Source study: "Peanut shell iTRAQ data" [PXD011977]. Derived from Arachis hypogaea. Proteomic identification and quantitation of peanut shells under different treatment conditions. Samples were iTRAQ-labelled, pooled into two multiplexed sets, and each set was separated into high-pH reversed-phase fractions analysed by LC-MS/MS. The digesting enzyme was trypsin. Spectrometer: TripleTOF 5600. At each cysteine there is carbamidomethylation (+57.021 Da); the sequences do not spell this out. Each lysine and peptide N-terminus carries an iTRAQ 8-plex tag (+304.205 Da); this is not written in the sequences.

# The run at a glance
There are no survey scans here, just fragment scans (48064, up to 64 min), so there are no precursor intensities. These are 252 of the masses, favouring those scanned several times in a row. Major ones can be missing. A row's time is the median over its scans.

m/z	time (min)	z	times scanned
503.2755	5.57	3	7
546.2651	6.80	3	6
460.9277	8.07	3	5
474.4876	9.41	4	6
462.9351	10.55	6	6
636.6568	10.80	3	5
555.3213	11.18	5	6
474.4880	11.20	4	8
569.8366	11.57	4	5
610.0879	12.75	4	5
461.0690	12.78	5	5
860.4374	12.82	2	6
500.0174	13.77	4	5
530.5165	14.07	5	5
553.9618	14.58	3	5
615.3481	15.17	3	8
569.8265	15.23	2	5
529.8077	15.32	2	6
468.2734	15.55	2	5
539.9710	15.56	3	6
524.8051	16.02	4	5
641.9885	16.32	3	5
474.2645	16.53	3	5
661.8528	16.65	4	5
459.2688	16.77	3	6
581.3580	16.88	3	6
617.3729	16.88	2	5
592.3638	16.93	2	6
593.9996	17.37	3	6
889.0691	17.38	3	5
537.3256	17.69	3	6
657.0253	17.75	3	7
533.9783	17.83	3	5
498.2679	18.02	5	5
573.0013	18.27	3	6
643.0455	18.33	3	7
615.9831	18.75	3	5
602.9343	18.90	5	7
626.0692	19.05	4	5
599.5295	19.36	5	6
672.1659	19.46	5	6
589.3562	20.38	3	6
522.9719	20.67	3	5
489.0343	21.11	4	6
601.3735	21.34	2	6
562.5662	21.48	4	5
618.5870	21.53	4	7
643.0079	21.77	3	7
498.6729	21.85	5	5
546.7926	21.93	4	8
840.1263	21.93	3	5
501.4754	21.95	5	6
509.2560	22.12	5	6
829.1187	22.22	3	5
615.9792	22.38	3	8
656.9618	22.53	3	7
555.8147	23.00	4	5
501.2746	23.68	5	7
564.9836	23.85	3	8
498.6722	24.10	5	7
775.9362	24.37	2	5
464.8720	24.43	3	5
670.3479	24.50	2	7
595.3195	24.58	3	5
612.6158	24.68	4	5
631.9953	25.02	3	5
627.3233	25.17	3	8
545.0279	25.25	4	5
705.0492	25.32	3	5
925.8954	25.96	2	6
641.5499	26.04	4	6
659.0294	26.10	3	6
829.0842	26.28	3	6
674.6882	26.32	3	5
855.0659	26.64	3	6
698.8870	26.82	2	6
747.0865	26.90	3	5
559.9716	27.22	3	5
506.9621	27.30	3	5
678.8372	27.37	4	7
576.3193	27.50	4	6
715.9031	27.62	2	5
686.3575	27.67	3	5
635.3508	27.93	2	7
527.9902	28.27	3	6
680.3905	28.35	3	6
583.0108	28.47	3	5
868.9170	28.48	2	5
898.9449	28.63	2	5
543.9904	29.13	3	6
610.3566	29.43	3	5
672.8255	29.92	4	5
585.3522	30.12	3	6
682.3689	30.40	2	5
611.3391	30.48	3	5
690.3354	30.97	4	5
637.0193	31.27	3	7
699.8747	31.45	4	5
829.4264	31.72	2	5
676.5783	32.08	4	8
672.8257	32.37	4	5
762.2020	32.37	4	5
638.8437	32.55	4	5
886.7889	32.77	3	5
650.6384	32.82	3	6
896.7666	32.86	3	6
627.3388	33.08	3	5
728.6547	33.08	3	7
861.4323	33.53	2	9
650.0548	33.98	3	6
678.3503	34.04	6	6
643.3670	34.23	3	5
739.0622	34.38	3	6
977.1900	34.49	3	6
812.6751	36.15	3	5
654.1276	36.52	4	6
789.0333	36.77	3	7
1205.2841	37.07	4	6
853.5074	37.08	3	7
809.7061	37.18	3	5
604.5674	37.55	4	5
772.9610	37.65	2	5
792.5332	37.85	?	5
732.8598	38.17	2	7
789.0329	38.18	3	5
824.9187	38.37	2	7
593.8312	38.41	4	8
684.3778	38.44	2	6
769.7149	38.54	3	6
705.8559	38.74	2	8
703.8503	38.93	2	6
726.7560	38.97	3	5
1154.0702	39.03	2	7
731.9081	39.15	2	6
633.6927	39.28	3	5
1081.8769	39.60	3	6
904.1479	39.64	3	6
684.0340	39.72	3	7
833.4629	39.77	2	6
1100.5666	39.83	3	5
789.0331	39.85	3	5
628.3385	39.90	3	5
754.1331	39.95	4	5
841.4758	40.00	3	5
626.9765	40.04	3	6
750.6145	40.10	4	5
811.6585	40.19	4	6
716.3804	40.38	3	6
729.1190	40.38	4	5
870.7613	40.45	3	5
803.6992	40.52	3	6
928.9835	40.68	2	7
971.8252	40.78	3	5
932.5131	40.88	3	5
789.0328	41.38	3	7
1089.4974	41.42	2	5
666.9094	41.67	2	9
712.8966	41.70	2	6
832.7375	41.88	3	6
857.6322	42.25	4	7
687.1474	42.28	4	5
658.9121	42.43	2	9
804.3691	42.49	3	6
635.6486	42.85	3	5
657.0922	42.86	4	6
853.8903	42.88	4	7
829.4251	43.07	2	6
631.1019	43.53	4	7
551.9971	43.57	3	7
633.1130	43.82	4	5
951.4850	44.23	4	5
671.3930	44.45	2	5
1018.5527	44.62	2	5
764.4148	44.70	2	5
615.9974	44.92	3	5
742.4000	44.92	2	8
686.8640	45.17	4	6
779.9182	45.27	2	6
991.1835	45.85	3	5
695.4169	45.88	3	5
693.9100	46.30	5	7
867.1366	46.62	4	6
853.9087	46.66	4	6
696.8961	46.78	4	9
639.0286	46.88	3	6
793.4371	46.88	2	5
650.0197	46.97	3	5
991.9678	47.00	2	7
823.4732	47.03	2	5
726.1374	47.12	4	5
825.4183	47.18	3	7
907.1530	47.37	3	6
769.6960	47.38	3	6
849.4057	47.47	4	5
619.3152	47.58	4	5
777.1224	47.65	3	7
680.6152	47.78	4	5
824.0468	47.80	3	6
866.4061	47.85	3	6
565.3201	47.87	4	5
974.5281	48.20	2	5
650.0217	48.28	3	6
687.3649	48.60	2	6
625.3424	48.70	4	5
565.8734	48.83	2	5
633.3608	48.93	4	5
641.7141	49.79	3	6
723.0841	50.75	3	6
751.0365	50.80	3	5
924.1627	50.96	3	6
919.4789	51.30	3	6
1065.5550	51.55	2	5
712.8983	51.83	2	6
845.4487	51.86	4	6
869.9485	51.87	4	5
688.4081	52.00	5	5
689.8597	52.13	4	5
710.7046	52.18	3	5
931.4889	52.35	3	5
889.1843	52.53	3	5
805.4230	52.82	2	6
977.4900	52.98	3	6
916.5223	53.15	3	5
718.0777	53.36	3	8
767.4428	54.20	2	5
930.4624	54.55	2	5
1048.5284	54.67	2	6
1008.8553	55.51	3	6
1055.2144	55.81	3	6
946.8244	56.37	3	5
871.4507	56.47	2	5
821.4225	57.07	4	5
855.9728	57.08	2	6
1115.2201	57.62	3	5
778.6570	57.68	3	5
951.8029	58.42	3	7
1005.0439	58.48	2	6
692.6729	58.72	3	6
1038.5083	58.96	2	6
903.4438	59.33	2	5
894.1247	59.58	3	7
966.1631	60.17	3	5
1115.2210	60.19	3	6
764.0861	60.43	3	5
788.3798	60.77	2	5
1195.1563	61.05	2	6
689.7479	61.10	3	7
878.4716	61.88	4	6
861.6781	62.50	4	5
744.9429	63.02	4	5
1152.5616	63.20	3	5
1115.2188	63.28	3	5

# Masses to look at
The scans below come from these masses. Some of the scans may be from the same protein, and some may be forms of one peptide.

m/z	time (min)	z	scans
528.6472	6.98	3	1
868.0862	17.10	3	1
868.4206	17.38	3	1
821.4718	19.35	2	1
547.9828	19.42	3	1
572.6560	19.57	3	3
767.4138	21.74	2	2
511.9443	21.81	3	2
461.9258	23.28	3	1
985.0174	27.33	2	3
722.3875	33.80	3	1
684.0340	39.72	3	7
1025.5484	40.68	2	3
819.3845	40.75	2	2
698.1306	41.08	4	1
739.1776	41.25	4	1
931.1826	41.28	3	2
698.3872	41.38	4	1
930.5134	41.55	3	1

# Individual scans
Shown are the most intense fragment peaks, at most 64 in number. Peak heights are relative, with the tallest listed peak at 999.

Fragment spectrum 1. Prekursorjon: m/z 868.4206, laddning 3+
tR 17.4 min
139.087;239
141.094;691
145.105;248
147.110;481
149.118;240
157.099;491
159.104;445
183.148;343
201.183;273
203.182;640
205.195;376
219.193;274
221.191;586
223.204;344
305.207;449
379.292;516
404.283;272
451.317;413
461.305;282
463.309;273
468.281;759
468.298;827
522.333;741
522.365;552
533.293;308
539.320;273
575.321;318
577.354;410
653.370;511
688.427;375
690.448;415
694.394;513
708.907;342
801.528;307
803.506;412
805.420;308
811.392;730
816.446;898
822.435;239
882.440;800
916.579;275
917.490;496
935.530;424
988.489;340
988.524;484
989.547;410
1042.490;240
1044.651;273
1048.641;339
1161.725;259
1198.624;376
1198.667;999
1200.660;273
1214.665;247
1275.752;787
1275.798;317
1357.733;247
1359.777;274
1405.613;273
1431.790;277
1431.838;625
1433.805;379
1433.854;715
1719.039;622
Peptide matches:
#1 NNYDACSTSSPIATYNAPPVR as its M+1 isotope	very high
Source protein: Phytocyanin domain-containing protein (Ahy_B01g055372, A0A445AW12)
Annotated peaks:
468.298	y4
539.320	y5
653.370	y6
816.446	y7
917.490	y8
988.524	y9
1198.667	y11
533.293	b2
811.392	b4
882.440	b5

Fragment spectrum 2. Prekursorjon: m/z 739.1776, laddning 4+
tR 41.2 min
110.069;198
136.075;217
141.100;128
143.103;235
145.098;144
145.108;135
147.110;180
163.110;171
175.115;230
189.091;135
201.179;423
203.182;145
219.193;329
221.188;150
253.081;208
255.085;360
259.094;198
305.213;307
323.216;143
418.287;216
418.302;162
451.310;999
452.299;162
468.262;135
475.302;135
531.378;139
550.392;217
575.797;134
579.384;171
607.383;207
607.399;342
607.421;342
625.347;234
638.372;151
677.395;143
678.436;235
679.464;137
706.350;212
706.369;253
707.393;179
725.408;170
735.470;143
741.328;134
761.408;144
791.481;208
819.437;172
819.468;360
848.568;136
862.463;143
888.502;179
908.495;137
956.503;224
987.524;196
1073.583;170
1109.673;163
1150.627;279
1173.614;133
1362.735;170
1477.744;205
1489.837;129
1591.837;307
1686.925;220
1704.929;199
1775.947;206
Peptide matches:
#1 TGQDIPPHVIQTLAQSATLAGVK	high
Source protein: 4-hydroxy-tetrahydrodipicolinate synthase (Ahy_A02g005312, A0A445E6E9)
Annotated peaks:
451.310	y1
550.392	y2
607.399	y3
678.436	y4
706.369	b4
819.437	b5
1150.627	b8
575.797	b8^2
625.347	b9^2
1362.735	b10
1591.837	b12
1704.929	b13
888.502	b14^2
1686.925	b13-H2O
987.524	b16-NH3^2
1073.583	b18-NH3^2
110.069	immonium H
305.213	intact tag

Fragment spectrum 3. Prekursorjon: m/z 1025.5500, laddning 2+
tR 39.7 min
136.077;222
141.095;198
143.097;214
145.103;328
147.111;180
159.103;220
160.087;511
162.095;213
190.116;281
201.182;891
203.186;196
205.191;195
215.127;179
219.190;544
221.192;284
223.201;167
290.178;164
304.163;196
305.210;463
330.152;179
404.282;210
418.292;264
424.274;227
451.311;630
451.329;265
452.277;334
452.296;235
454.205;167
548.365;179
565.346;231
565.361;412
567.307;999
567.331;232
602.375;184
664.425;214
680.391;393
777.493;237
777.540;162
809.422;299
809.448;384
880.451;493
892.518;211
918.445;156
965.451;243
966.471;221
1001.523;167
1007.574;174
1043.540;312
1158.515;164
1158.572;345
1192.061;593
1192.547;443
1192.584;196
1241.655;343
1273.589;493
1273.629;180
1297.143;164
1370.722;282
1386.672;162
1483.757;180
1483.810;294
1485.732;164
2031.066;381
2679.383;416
Peptide matches:
#1 FDLEAYDDLVNK	very high
Source protein: 4-hydroxy-tetrahydrodipicolinate synthase (Ahy_A02g005312, A0A445E6E9)
Annotated peaks:
451.311	y1
565.361	y2
664.425	y3
1007.574	y6
1241.655	y8
1370.722	y9
1483.810	y10
452.277	b1
567.307	b2
680.391	b3
809.422	b4
1043.540	b6
1158.572	b7
1273.589	b8
1386.672	b9
1485.732	b10
136.077	immonium Y
305.210	intact tag

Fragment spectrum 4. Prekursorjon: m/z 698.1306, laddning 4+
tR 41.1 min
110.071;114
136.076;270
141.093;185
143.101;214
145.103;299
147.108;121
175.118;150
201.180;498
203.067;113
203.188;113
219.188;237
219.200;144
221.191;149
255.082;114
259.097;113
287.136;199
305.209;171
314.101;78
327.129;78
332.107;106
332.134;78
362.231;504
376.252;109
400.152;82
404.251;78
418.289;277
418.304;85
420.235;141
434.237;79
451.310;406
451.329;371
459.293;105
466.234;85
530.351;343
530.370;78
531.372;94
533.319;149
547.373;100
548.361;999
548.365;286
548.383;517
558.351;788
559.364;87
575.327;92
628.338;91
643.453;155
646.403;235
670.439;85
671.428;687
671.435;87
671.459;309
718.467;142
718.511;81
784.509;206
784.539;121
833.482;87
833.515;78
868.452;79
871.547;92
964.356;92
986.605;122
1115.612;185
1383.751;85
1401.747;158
Peptide matches:
#1 GPVLLSDESQALLNSENGLPK	high
Source protein: Diphosphomevalonate decarboxylase (DS421_19g670930, A0A6B9VGZ8)
Annotated peaks:
451.310	y1
548.365	y2
718.467	y4
362.231	b1
558.351	b3
671.435	b4
784.509	b5
871.547	b6
1115.612	b8
1401.747	b11
1383.751	b11-H2O
530.351	a3
332.107	SDE internal
305.209	intact tag

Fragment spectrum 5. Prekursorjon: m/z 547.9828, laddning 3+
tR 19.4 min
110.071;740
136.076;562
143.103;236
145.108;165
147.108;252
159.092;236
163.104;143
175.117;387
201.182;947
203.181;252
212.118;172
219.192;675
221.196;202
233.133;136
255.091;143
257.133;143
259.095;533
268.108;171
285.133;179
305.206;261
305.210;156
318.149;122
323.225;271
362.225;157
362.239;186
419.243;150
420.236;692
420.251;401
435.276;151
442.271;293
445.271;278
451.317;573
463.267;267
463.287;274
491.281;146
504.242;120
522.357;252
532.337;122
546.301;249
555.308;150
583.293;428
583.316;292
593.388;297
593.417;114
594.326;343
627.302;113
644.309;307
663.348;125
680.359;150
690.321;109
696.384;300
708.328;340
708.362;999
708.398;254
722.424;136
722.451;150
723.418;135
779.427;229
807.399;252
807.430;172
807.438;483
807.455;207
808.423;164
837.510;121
Peptide matches:
#1 GTMNVLEAAK	very high
Source protein: NAD-dependent epimerase/dehydratase domain-containing protein (Ahy_B07g087064, A0A444YB57)
Annotated peaks:
451.317	y1
522.357	y2
593.388	y3
722.424	y4
362.239	b1
463.287	b2
594.326	b3
708.362	b4
807.430	b5
445.271	b2-H2O
305.210	intact tag

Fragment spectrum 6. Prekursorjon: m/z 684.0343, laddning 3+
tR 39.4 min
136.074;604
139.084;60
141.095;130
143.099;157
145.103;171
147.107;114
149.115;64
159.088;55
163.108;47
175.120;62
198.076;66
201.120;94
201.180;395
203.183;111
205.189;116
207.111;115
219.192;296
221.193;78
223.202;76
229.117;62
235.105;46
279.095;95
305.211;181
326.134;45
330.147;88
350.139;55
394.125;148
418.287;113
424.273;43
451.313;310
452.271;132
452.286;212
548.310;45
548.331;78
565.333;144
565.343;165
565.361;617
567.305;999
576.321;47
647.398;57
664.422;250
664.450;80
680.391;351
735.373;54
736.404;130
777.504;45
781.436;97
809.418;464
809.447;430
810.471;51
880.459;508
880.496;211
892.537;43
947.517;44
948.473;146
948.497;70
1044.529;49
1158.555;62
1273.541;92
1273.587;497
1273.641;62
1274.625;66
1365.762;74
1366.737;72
The same neutral mass as scan 3, at another charge and at about the same time. Shared peaks include scan 3's b1, b2, b3, b7, b8, y1, y2 and y3.
Peptide matches:
#1 FDLEAYDDLVNK	very high
Source protein: 4-hydroxy-tetrahydrodipicolinate synthase (Ahy_A02g005312, A0A445E6E9)
Annotated peaks:
451.313	y1
565.361	y2
664.422	y3
777.504	y4
892.537	y5
452.286	b1
567.305	b2
680.391	b3
809.447	b4
880.459	b5
1158.555	b7
1273.587	b8
548.331	y2-NH3
647.398	y3-NH3
781.436	a4
207.111	AY-CO internal
229.117	DL internal
235.105	AY internal
279.095	YD internal
394.125	YDD internal
136.074	immonium Y
305.211	intact tag

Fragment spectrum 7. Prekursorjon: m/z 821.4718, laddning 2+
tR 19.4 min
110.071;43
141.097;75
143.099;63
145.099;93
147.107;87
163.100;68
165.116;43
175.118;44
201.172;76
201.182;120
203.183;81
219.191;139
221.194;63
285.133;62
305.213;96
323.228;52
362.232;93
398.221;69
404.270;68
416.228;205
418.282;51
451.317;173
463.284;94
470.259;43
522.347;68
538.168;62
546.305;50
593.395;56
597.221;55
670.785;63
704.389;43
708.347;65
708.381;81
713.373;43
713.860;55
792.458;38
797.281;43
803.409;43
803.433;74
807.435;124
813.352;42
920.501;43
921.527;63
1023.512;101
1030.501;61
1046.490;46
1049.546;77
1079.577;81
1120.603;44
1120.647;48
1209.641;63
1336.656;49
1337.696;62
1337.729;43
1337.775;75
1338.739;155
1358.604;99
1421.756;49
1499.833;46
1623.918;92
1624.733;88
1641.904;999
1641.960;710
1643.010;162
Same neutral mass as scan 5, in a different charge state and at about the same time. Recurring here: scan 5's b1, b2, b5, y1, y2 and y3.
Peptide matches:
#1 GTMNVLEAAK	high
Source protein: NAD-dependent epimerase/dehydratase domain-containing protein (Ahy_B07g087064, A0A444YB57)
Annotated peaks:
451.317	y1
522.347	y2
593.395	y3
362.232	b1
463.284	b2
807.435	b5
920.501	b6
1049.546	b7
1120.603	b8
305.213	intact tag

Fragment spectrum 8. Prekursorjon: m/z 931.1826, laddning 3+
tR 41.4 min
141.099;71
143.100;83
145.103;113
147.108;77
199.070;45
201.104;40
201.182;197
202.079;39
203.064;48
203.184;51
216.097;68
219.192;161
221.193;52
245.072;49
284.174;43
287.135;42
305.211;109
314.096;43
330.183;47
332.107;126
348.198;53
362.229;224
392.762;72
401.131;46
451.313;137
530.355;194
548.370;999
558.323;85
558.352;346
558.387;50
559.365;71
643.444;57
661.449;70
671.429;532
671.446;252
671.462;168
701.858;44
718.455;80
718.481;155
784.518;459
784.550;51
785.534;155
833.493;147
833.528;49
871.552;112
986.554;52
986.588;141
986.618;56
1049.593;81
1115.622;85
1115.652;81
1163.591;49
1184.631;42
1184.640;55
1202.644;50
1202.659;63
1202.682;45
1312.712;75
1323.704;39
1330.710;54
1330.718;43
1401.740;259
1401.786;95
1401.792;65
Peptide matches:
#1 GPVLLSDESQALLNSEN[+0.9840]GLPK as its M+1 isotope	high
Source protein: Diphosphomevalonate decarboxylase (DS421_19g670930, A0A6B9VGZ8)
Annotated peaks:
451.313	y1
548.370	y2
661.449	y3
718.481	y4
833.493	y5
1049.593	y7
362.229	b1
558.352	b3
671.446	b4
784.518	b5
871.552	b6
986.588	b7
1115.622	b8
1202.659	b9
1330.718	b10
1401.740	b11
643.444	y3-H2O
1184.640	b9-H2O
1312.712	b10-H2O
530.355	a3
203.064	SD internal
216.097	SQ internal
287.135	SQA internal
314.096	SDE-H2O internal
332.107	SDE internal
305.211	intact tag

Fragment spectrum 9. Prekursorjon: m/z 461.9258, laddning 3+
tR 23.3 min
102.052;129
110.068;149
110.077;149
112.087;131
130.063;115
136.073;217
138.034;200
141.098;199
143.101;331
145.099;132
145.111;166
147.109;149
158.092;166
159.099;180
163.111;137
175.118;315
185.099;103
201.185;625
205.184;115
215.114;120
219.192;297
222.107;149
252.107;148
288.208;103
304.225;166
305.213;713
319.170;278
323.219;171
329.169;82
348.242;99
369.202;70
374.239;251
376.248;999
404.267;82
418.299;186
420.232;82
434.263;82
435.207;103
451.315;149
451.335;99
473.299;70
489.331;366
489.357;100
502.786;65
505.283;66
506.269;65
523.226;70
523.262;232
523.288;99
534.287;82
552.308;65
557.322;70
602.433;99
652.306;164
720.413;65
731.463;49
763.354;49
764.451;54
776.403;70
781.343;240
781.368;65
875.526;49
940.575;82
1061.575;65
Peptide matches:
#1 ALLEEGFSGR as its M+1 isotope	very high
Source protein: Protein kinase domain-containing protein (Ahy_B08g090713, A0A444Y0H8)
Annotated peaks:
175.118	y1
319.170	y3
523.262	y5
652.306	y6
781.343	y7
376.248	b1
489.331	b2
731.463	b4
158.092	y1-NH3
215.114	y2-NH3
112.087	immonium R-NH3
305.213	intact tag

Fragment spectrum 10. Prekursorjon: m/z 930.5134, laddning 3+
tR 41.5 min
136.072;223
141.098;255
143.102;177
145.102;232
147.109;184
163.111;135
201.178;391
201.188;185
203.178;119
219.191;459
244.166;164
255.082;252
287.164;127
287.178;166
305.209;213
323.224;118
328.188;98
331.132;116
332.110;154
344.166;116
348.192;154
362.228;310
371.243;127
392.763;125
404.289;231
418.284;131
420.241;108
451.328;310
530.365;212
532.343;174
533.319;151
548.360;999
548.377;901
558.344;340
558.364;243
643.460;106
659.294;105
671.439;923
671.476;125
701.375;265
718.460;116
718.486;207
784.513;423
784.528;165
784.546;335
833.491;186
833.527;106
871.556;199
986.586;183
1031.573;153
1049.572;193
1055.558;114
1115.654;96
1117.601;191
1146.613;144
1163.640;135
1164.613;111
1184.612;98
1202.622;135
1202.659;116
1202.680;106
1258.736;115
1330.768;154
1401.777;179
Same neutral mass as scan 4, at another charge and at about the same time. The peaks in common include that scan's b1, b3, b4, b6, b11 and y2.
Peptide matches:
#1 GPVLLSDESQALLNSENGLPK	very high
Source protein: Diphosphomevalonate decarboxylase (DS421_19g670930, A0A6B9VGZ8)
Annotated peaks:
548.377	y2
718.486	y4
362.228	b1
558.364	b3
671.439	b4
784.528	b5
871.556	b6
986.586	b7
1202.659	b9
1401.777	b11
1031.573	y7-NH3
530.365	a3
332.110	SDE internal

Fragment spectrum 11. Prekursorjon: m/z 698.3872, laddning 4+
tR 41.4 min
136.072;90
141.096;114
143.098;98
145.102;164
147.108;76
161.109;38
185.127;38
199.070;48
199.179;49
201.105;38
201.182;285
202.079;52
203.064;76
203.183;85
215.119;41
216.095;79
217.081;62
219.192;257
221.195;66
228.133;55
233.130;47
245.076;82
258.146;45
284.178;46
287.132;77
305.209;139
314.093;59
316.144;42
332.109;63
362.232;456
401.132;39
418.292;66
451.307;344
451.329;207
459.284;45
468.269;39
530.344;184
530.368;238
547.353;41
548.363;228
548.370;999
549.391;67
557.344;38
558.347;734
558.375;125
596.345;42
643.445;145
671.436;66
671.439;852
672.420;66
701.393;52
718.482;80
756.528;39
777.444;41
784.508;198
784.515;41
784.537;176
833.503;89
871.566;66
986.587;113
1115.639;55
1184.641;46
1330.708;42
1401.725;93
Relative to scan 10, this peptide measures about 1.00 Da heavier. The peaks in common include scan 10's b1, b4, b5, b6, b7, y2 and y4.
Peptide matches:
#1 GPVLLSDESQALLNSEN[+0.9840]GLPK	high
Source protein: Diphosphomevalonate decarboxylase (DS421_19g670930, A0A6B9VGZ8)
Annotated peaks:
548.370	y2
718.482	y4
833.503	y5
362.232	b1
459.284	b2
558.347	b3
671.439	b4
784.515	b5
871.566	b6
986.587	b7
1115.639	b8
1330.708	b10
1401.725	b11
643.445	y3-H2O
1184.641	b9-H2O
530.368	a3
756.528	a5
185.127	AL internal
199.070	ES-H2O internal
203.064	SD internal
217.081	ES internal
228.133	LN internal
245.076	DE internal
287.132	SQA internal
332.109	SDE internal

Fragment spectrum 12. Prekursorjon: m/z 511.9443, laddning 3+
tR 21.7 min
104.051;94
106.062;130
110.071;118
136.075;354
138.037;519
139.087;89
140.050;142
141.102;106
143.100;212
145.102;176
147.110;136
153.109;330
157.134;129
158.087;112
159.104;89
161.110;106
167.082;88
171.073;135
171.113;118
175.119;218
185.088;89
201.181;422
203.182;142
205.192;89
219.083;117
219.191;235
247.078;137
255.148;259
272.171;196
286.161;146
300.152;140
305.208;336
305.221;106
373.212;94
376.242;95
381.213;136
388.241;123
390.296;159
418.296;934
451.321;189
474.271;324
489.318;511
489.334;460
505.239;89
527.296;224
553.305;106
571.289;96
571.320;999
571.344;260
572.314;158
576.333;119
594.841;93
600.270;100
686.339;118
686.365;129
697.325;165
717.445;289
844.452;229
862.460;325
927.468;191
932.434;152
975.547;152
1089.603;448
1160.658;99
Peptide matches:
#1 IAIDMDPTTPR	very high
Source protein: Peroxidase (Ahy_B05g079661, A0A444ZAI4)
Annotated peaks:
175.119	y1
272.171	y2
474.271	y4
571.320	y5
286.161	y5^2
686.339	y6
418.296	b1
489.334	b2
717.445	b4
255.148	y2-NH3
553.305	y5-H2O
390.296	a1
104.051	immonium M

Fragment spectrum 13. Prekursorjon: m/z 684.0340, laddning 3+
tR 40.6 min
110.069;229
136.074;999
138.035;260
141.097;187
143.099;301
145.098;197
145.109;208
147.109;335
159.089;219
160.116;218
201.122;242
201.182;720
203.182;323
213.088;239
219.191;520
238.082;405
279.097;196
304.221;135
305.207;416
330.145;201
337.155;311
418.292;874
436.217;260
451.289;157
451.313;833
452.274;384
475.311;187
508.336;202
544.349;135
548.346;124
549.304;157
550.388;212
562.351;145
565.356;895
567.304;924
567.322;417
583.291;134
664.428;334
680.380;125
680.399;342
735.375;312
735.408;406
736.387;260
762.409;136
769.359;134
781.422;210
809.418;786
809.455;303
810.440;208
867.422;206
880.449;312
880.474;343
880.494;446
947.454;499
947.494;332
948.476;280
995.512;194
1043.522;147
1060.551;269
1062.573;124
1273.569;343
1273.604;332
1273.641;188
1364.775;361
Same precursor as scan 6. The peaks in common include that scan's b2, b3, b5, b8, y1, y2 and y3.
Peptide matches:
#1 FDLEAYDDLVNK	very high
Source protein: 4-hydroxy-tetrahydrodipicolinate synthase (Ahy_A02g005312, A0A445E6E9)
Annotated peaks:
451.313	y1
565.356	y2
664.428	y3
452.274	b1
567.304	b2
680.399	b3
809.418	b4
880.474	b5
1043.522	b6
1273.604	b8
549.304	b2-H2O
136.074	immonium Y

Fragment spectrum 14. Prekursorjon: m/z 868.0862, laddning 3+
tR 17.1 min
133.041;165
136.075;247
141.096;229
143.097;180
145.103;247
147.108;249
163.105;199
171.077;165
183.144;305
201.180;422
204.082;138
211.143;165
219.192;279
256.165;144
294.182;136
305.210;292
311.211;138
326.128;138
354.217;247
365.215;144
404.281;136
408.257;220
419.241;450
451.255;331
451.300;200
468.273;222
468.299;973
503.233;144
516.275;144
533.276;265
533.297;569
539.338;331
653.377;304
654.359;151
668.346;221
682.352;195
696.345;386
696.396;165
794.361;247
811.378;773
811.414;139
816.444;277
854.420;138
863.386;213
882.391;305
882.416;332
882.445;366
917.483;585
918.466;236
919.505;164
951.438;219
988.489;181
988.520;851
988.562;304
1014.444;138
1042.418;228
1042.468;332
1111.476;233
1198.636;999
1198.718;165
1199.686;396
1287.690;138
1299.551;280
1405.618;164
Peptide matches:
#1 NNYDACSTSSPIATYNAPPVR	very high
Source protein: Phytocyanin domain-containing protein (Ahy_B01g055372, A0A445AW12)
Annotated peaks:
468.299	y4
539.338	y5
653.377	y6
816.444	y7
917.483	y8
988.520	y9
1198.636	y11
533.297	b2
811.378	b4
882.416	b5
1042.468	b6
354.217	y3-NH3
516.275	b2-NH3
794.361	b4-NH3
1111.476	b7-H2O
1299.551	b9-H2O
211.143	PI internal
294.182	PPV internal
365.215	APPV internal
136.075	immonium Y

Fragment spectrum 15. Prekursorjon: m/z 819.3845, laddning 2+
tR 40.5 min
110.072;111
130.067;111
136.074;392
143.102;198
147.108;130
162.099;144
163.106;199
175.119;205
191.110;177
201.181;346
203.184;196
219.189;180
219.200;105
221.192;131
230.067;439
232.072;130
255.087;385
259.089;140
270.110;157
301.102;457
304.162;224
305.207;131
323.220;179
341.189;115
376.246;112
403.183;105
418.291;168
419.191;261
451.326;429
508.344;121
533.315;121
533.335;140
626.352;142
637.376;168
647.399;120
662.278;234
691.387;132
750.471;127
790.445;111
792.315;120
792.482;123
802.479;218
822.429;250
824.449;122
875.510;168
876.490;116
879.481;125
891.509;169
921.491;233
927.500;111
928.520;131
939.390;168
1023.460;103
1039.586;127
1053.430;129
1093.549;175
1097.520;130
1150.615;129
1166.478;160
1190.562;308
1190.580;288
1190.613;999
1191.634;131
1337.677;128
Peptide matches: unknown

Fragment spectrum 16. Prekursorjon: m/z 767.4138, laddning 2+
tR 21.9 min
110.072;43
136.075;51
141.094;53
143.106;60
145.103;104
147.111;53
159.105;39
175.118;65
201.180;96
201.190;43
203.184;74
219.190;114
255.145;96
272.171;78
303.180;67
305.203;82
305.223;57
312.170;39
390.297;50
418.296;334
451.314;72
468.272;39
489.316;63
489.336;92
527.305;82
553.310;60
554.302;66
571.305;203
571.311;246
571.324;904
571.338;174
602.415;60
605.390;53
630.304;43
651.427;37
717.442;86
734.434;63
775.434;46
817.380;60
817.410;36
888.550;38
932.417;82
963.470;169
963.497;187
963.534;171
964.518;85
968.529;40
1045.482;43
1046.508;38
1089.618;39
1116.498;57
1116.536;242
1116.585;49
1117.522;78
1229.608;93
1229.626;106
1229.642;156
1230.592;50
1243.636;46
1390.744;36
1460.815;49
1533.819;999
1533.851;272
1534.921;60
Same neutral mass as scan 12, at another charge and at about the same time. Recurring here: scan 12's b1, b2, b4, y1, y2 and y5.
Peptide matches:
#1 IAIDMDPTTPR	very high
Source protein: Peroxidase (Ahy_B05g079661, A0A444ZAI4)
Annotated peaks:
175.118	y1
272.171	y2
571.324	y5
817.380	y7
932.417	y8
1045.482	y9
1116.536	y10
418.296	b1
489.336	b2
602.415	b3
717.442	b4
963.497	b6
255.145	y2-NH3
553.310	y5-H2O
554.302	y5-NH3
390.297	a1
1533.819	parent

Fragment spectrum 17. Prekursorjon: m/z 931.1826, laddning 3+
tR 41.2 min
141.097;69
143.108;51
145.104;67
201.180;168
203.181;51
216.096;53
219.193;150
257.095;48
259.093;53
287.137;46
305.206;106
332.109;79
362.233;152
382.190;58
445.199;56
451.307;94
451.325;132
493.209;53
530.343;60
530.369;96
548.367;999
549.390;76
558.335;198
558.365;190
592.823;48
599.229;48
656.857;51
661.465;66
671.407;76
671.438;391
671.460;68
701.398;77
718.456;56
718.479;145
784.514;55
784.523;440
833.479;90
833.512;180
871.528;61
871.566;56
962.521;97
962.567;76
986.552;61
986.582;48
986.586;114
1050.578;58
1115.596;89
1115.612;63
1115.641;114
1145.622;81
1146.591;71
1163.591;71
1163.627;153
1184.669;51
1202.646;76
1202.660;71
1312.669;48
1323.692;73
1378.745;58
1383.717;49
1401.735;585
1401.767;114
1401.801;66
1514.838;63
Peptide matches:
#1 GPVLLSDESQALLNSEN[+0.9840]GLPK as its M+1 isotope	high
Source protein: Diphosphomevalonate decarboxylase (DS421_19g670930, A0A6B9VGZ8)
Annotated peaks:
451.325	y1
548.367	y2
661.465	y3
718.479	y4
833.512	y5
1163.627	y8
362.233	b1
558.365	b3
671.438	b4
784.523	b5
871.566	b6
986.582	b7
1115.612	b8
1202.660	b9
1401.767	b11
1514.838	b12
1145.622	y8-H2O
1146.591	y8-NH3
1184.669	b9-H2O
1383.717	b11-H2O
530.369	a3
216.096	SQ internal
287.137	SQA internal
332.109	SDE internal

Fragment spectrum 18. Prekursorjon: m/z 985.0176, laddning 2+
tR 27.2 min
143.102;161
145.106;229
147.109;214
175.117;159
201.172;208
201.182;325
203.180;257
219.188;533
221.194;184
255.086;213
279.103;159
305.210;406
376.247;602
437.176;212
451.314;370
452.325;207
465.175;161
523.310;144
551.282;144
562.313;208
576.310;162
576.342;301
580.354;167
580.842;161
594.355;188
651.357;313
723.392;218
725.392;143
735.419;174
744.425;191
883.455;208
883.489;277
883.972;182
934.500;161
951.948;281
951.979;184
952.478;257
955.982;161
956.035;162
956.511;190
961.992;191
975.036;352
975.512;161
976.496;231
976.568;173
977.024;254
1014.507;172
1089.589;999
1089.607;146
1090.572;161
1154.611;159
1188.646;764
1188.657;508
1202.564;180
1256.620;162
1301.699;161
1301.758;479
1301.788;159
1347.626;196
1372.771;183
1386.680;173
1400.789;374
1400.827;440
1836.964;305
Peptide matches:
#1 GHLYNSLETSTVTSR	very low
#2 NRAISATAMNERSSR as its M+1 isotope	very low
Different peptides fit this precursor.
Source protein: Protein kinase domain-containing protein (Ahy_B01g056782, A0A445AZI0), if the peptide is right
Annotated peaks under the best match:
175.117	y1
976.496	b6
1089.607	b7
975.512	y9-H2O
594.355	b3-H2O
1301.699	b9-H2O
305.210	intact tag

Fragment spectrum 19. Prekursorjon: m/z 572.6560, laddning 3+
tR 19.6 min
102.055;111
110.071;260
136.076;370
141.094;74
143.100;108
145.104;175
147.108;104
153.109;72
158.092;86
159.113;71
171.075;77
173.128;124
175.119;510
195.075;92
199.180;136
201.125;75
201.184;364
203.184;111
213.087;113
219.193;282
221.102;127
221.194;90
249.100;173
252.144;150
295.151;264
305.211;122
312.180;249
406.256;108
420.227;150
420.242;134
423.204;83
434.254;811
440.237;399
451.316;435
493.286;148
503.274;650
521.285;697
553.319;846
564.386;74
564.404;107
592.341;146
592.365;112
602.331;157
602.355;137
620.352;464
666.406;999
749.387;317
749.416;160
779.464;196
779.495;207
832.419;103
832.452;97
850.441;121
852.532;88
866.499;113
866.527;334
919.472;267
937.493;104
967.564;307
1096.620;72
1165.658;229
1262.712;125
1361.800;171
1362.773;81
Peptide matches:
#1 ESVETSLLLQHR	very high
Source protein: Diphosphomevalonate decarboxylase (DS421_19g670930, A0A6B9VGZ8)
Annotated peaks:
175.119	y1
312.180	y2
440.237	y3
553.319	y4
666.406	y5
779.495	y6
866.527	y7
967.564	y8
1096.620	y9
434.254	b1
521.285	b2
620.352	b3
749.387	b4
850.441	b5
937.493	b6
158.092	y1-NH3
295.151	y2-NH3
423.204	y3-NH3
503.274	b2-H2O
602.355	b3-H2O
832.419	b5-H2O
919.472	b6-H2O
406.256	a1
493.286	a2
592.365	a3
173.128	SL-CO internal
201.125	SL internal
102.055	immonium E
110.071	immonium H
305.211	intact tag

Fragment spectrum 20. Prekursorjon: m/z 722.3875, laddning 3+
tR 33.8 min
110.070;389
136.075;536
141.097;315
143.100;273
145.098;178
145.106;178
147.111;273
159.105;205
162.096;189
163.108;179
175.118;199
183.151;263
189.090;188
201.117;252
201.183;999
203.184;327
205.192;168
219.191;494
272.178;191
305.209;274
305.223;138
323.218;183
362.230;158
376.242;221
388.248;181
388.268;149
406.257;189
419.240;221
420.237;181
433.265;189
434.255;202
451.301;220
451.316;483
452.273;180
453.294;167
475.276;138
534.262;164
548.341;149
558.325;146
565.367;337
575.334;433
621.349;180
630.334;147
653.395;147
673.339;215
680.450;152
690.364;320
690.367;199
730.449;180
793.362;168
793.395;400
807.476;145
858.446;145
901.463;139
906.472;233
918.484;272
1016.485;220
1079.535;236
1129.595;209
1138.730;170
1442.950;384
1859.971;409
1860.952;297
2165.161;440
Peptide matches:
#1 TSQGDILIDIDDRFPR	very high
Source protein: Protein kinase domain-containing protein (Ahy_B08g090713, A0A444Y0H8)
Annotated peaks:
175.118	y1
419.240	y3
575.334	y4
690.367	y5
918.484	y7
630.334	y10^2
406.257	b1
621.349	b3
793.395	b5
906.472	b6
558.325	y4-NH3
673.339	y5-NH3
901.463	y7-NH3
1016.485	y8-NH3
475.276	b2-H2O
305.209	intact tag

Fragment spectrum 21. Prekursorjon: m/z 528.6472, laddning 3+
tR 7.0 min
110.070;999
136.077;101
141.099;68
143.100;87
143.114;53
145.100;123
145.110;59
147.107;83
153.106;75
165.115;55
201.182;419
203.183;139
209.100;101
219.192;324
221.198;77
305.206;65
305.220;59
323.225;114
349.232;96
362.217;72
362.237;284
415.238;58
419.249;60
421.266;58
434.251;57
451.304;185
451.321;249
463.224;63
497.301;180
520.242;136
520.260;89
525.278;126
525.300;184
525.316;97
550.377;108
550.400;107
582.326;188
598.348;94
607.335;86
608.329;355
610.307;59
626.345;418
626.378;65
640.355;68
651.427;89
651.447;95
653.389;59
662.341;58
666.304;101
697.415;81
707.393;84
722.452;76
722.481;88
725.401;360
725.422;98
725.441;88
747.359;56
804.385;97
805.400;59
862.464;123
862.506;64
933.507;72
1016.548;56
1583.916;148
Peptide matches:
#1 GYTVHATVK	very high
Source protein: NAD-dependent epimerase/dehydratase domain-containing protein (Ahy_B07g087064, A0A444YB57)
Annotated peaks:
451.321	y1
550.377	y2
651.427	y3
722.481	y4
362.237	b1
525.300	b2
626.345	b3
725.422	b4
862.464	b5
933.507	b6
421.266	y5-H2O^2
608.329	b3-H2O
707.393	b4-H2O
1016.548	b7-H2O
497.301	a2
598.348	a3
697.415	a4
110.070	immonium H
136.077	immonium Y

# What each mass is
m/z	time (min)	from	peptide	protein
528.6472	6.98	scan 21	GYTVHATVK	NAD-dependent epimerase/dehydratase domain-containing protein (A0A444YB57)
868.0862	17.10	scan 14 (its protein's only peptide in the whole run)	NNYDACSTSSPIATYNAPPVR	Phytocyanin domain-containing protein (A0A445AW12) (rests on one peptide)
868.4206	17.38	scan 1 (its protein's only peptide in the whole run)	NNYDACSTSSPIATYNAPPVR as its M+1 isotope	Phytocyanin domain-containing protein (A0A445AW12) (rests on one peptide)
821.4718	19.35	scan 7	GTMNVLEAAK	NAD-dependent epimerase/dehydratase domain-containing protein (A0A444YB57)
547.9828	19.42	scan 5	GTMNVLEAAK	NAD-dependent epimerase/dehydratase domain-containing protein (A0A444YB57)
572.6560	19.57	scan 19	ESVETSLLLQHR	Diphosphomevalonate decarboxylase (A0A6B9VGZ8)
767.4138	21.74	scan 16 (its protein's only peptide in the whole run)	IAIDMDPTTPR	Peroxidase (A0A444ZAI4) (rests on one peptide)
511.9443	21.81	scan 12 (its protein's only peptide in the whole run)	IAIDMDPTTPR	Peroxidase (A0A444ZAI4) (rests on one peptide)
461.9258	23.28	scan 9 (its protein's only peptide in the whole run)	ALLEEGFSGR as its M+1 isotope	Protein kinase domain-containing protein (A0A444Y0H8) (rests on one peptide)
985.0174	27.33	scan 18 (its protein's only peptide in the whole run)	GHLYNSLETSTVTSR (only a guess)	Protein kinase domain-containing protein (A0A445AZI0), if the peptide is right (rests on one peptide)
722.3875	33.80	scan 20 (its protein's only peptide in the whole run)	TSQGDILIDIDDRFPR	Protein kinase domain-containing protein (A0A444Y0H8) (rests on one peptide)
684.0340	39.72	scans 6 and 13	FDLEAYDDLVNK	4-hydroxy-tetrahydrodipicolinate synthase (A0A445E6E9)
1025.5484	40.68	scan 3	FDLEAYDDLVNK	4-hydroxy-tetrahydrodipicolinate synthase (A0A445E6E9)
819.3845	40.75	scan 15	unlabelled	-
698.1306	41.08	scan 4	GPVLLSDESQALLNSENGLPK	Diphosphomevalonate decarboxylase (A0A6B9VGZ8)
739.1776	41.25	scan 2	TGQDIPPHVIQTLAQSATLAGVK	4-hydroxy-tetrahydrodipicolinate synthase (A0A445E6E9)
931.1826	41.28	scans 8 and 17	GPVLLSDESQALLNSEN[+0.9840]GLPK as its M+1 isotope	Diphosphomevalonate decarboxylase (A0A6B9VGZ8)
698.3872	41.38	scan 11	GPVLLSDESQALLNSEN[+0.9840]GLPK	Diphosphomevalonate decarboxylase (A0A6B9VGZ8)
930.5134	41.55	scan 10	GPVLLSDESQALLNSENGLPK	Diphosphomevalonate decarboxylase (A0A6B9VGZ8)

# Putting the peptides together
- Scans 2, 3, 6 and 13: 2 peptides of 4-hydroxy-tetrahydrodipicolinate synthase (Ahy_A02g005312, A0A445E6E9). These scans cover residues 86-97 and 204-226 of its 369 residues.
- Scans 4, 8, 10, 11, 17 and 19: 2 peptides of Diphosphomevalonate decarboxylase (DS421_19g670930, A0A6B9VGZ8). These scans cover residues 224-235 and 400-420 of its 420 residues.
- Scans 5, 7 and 21: 2 peptides of NAD-dependent epimerase/dehydratase domain-containing protein (Ahy_B07g087064, A0A444YB57). These scans cover residues 28-36 and 106-115 of its 322 residues.
- Scans 9 and 20: 2 peptides of Protein kinase domain-containing protein (Ahy_B08g090713, A0A444Y0H8). These scans cover residues 760-775 and 784-793 of its 1224 residues.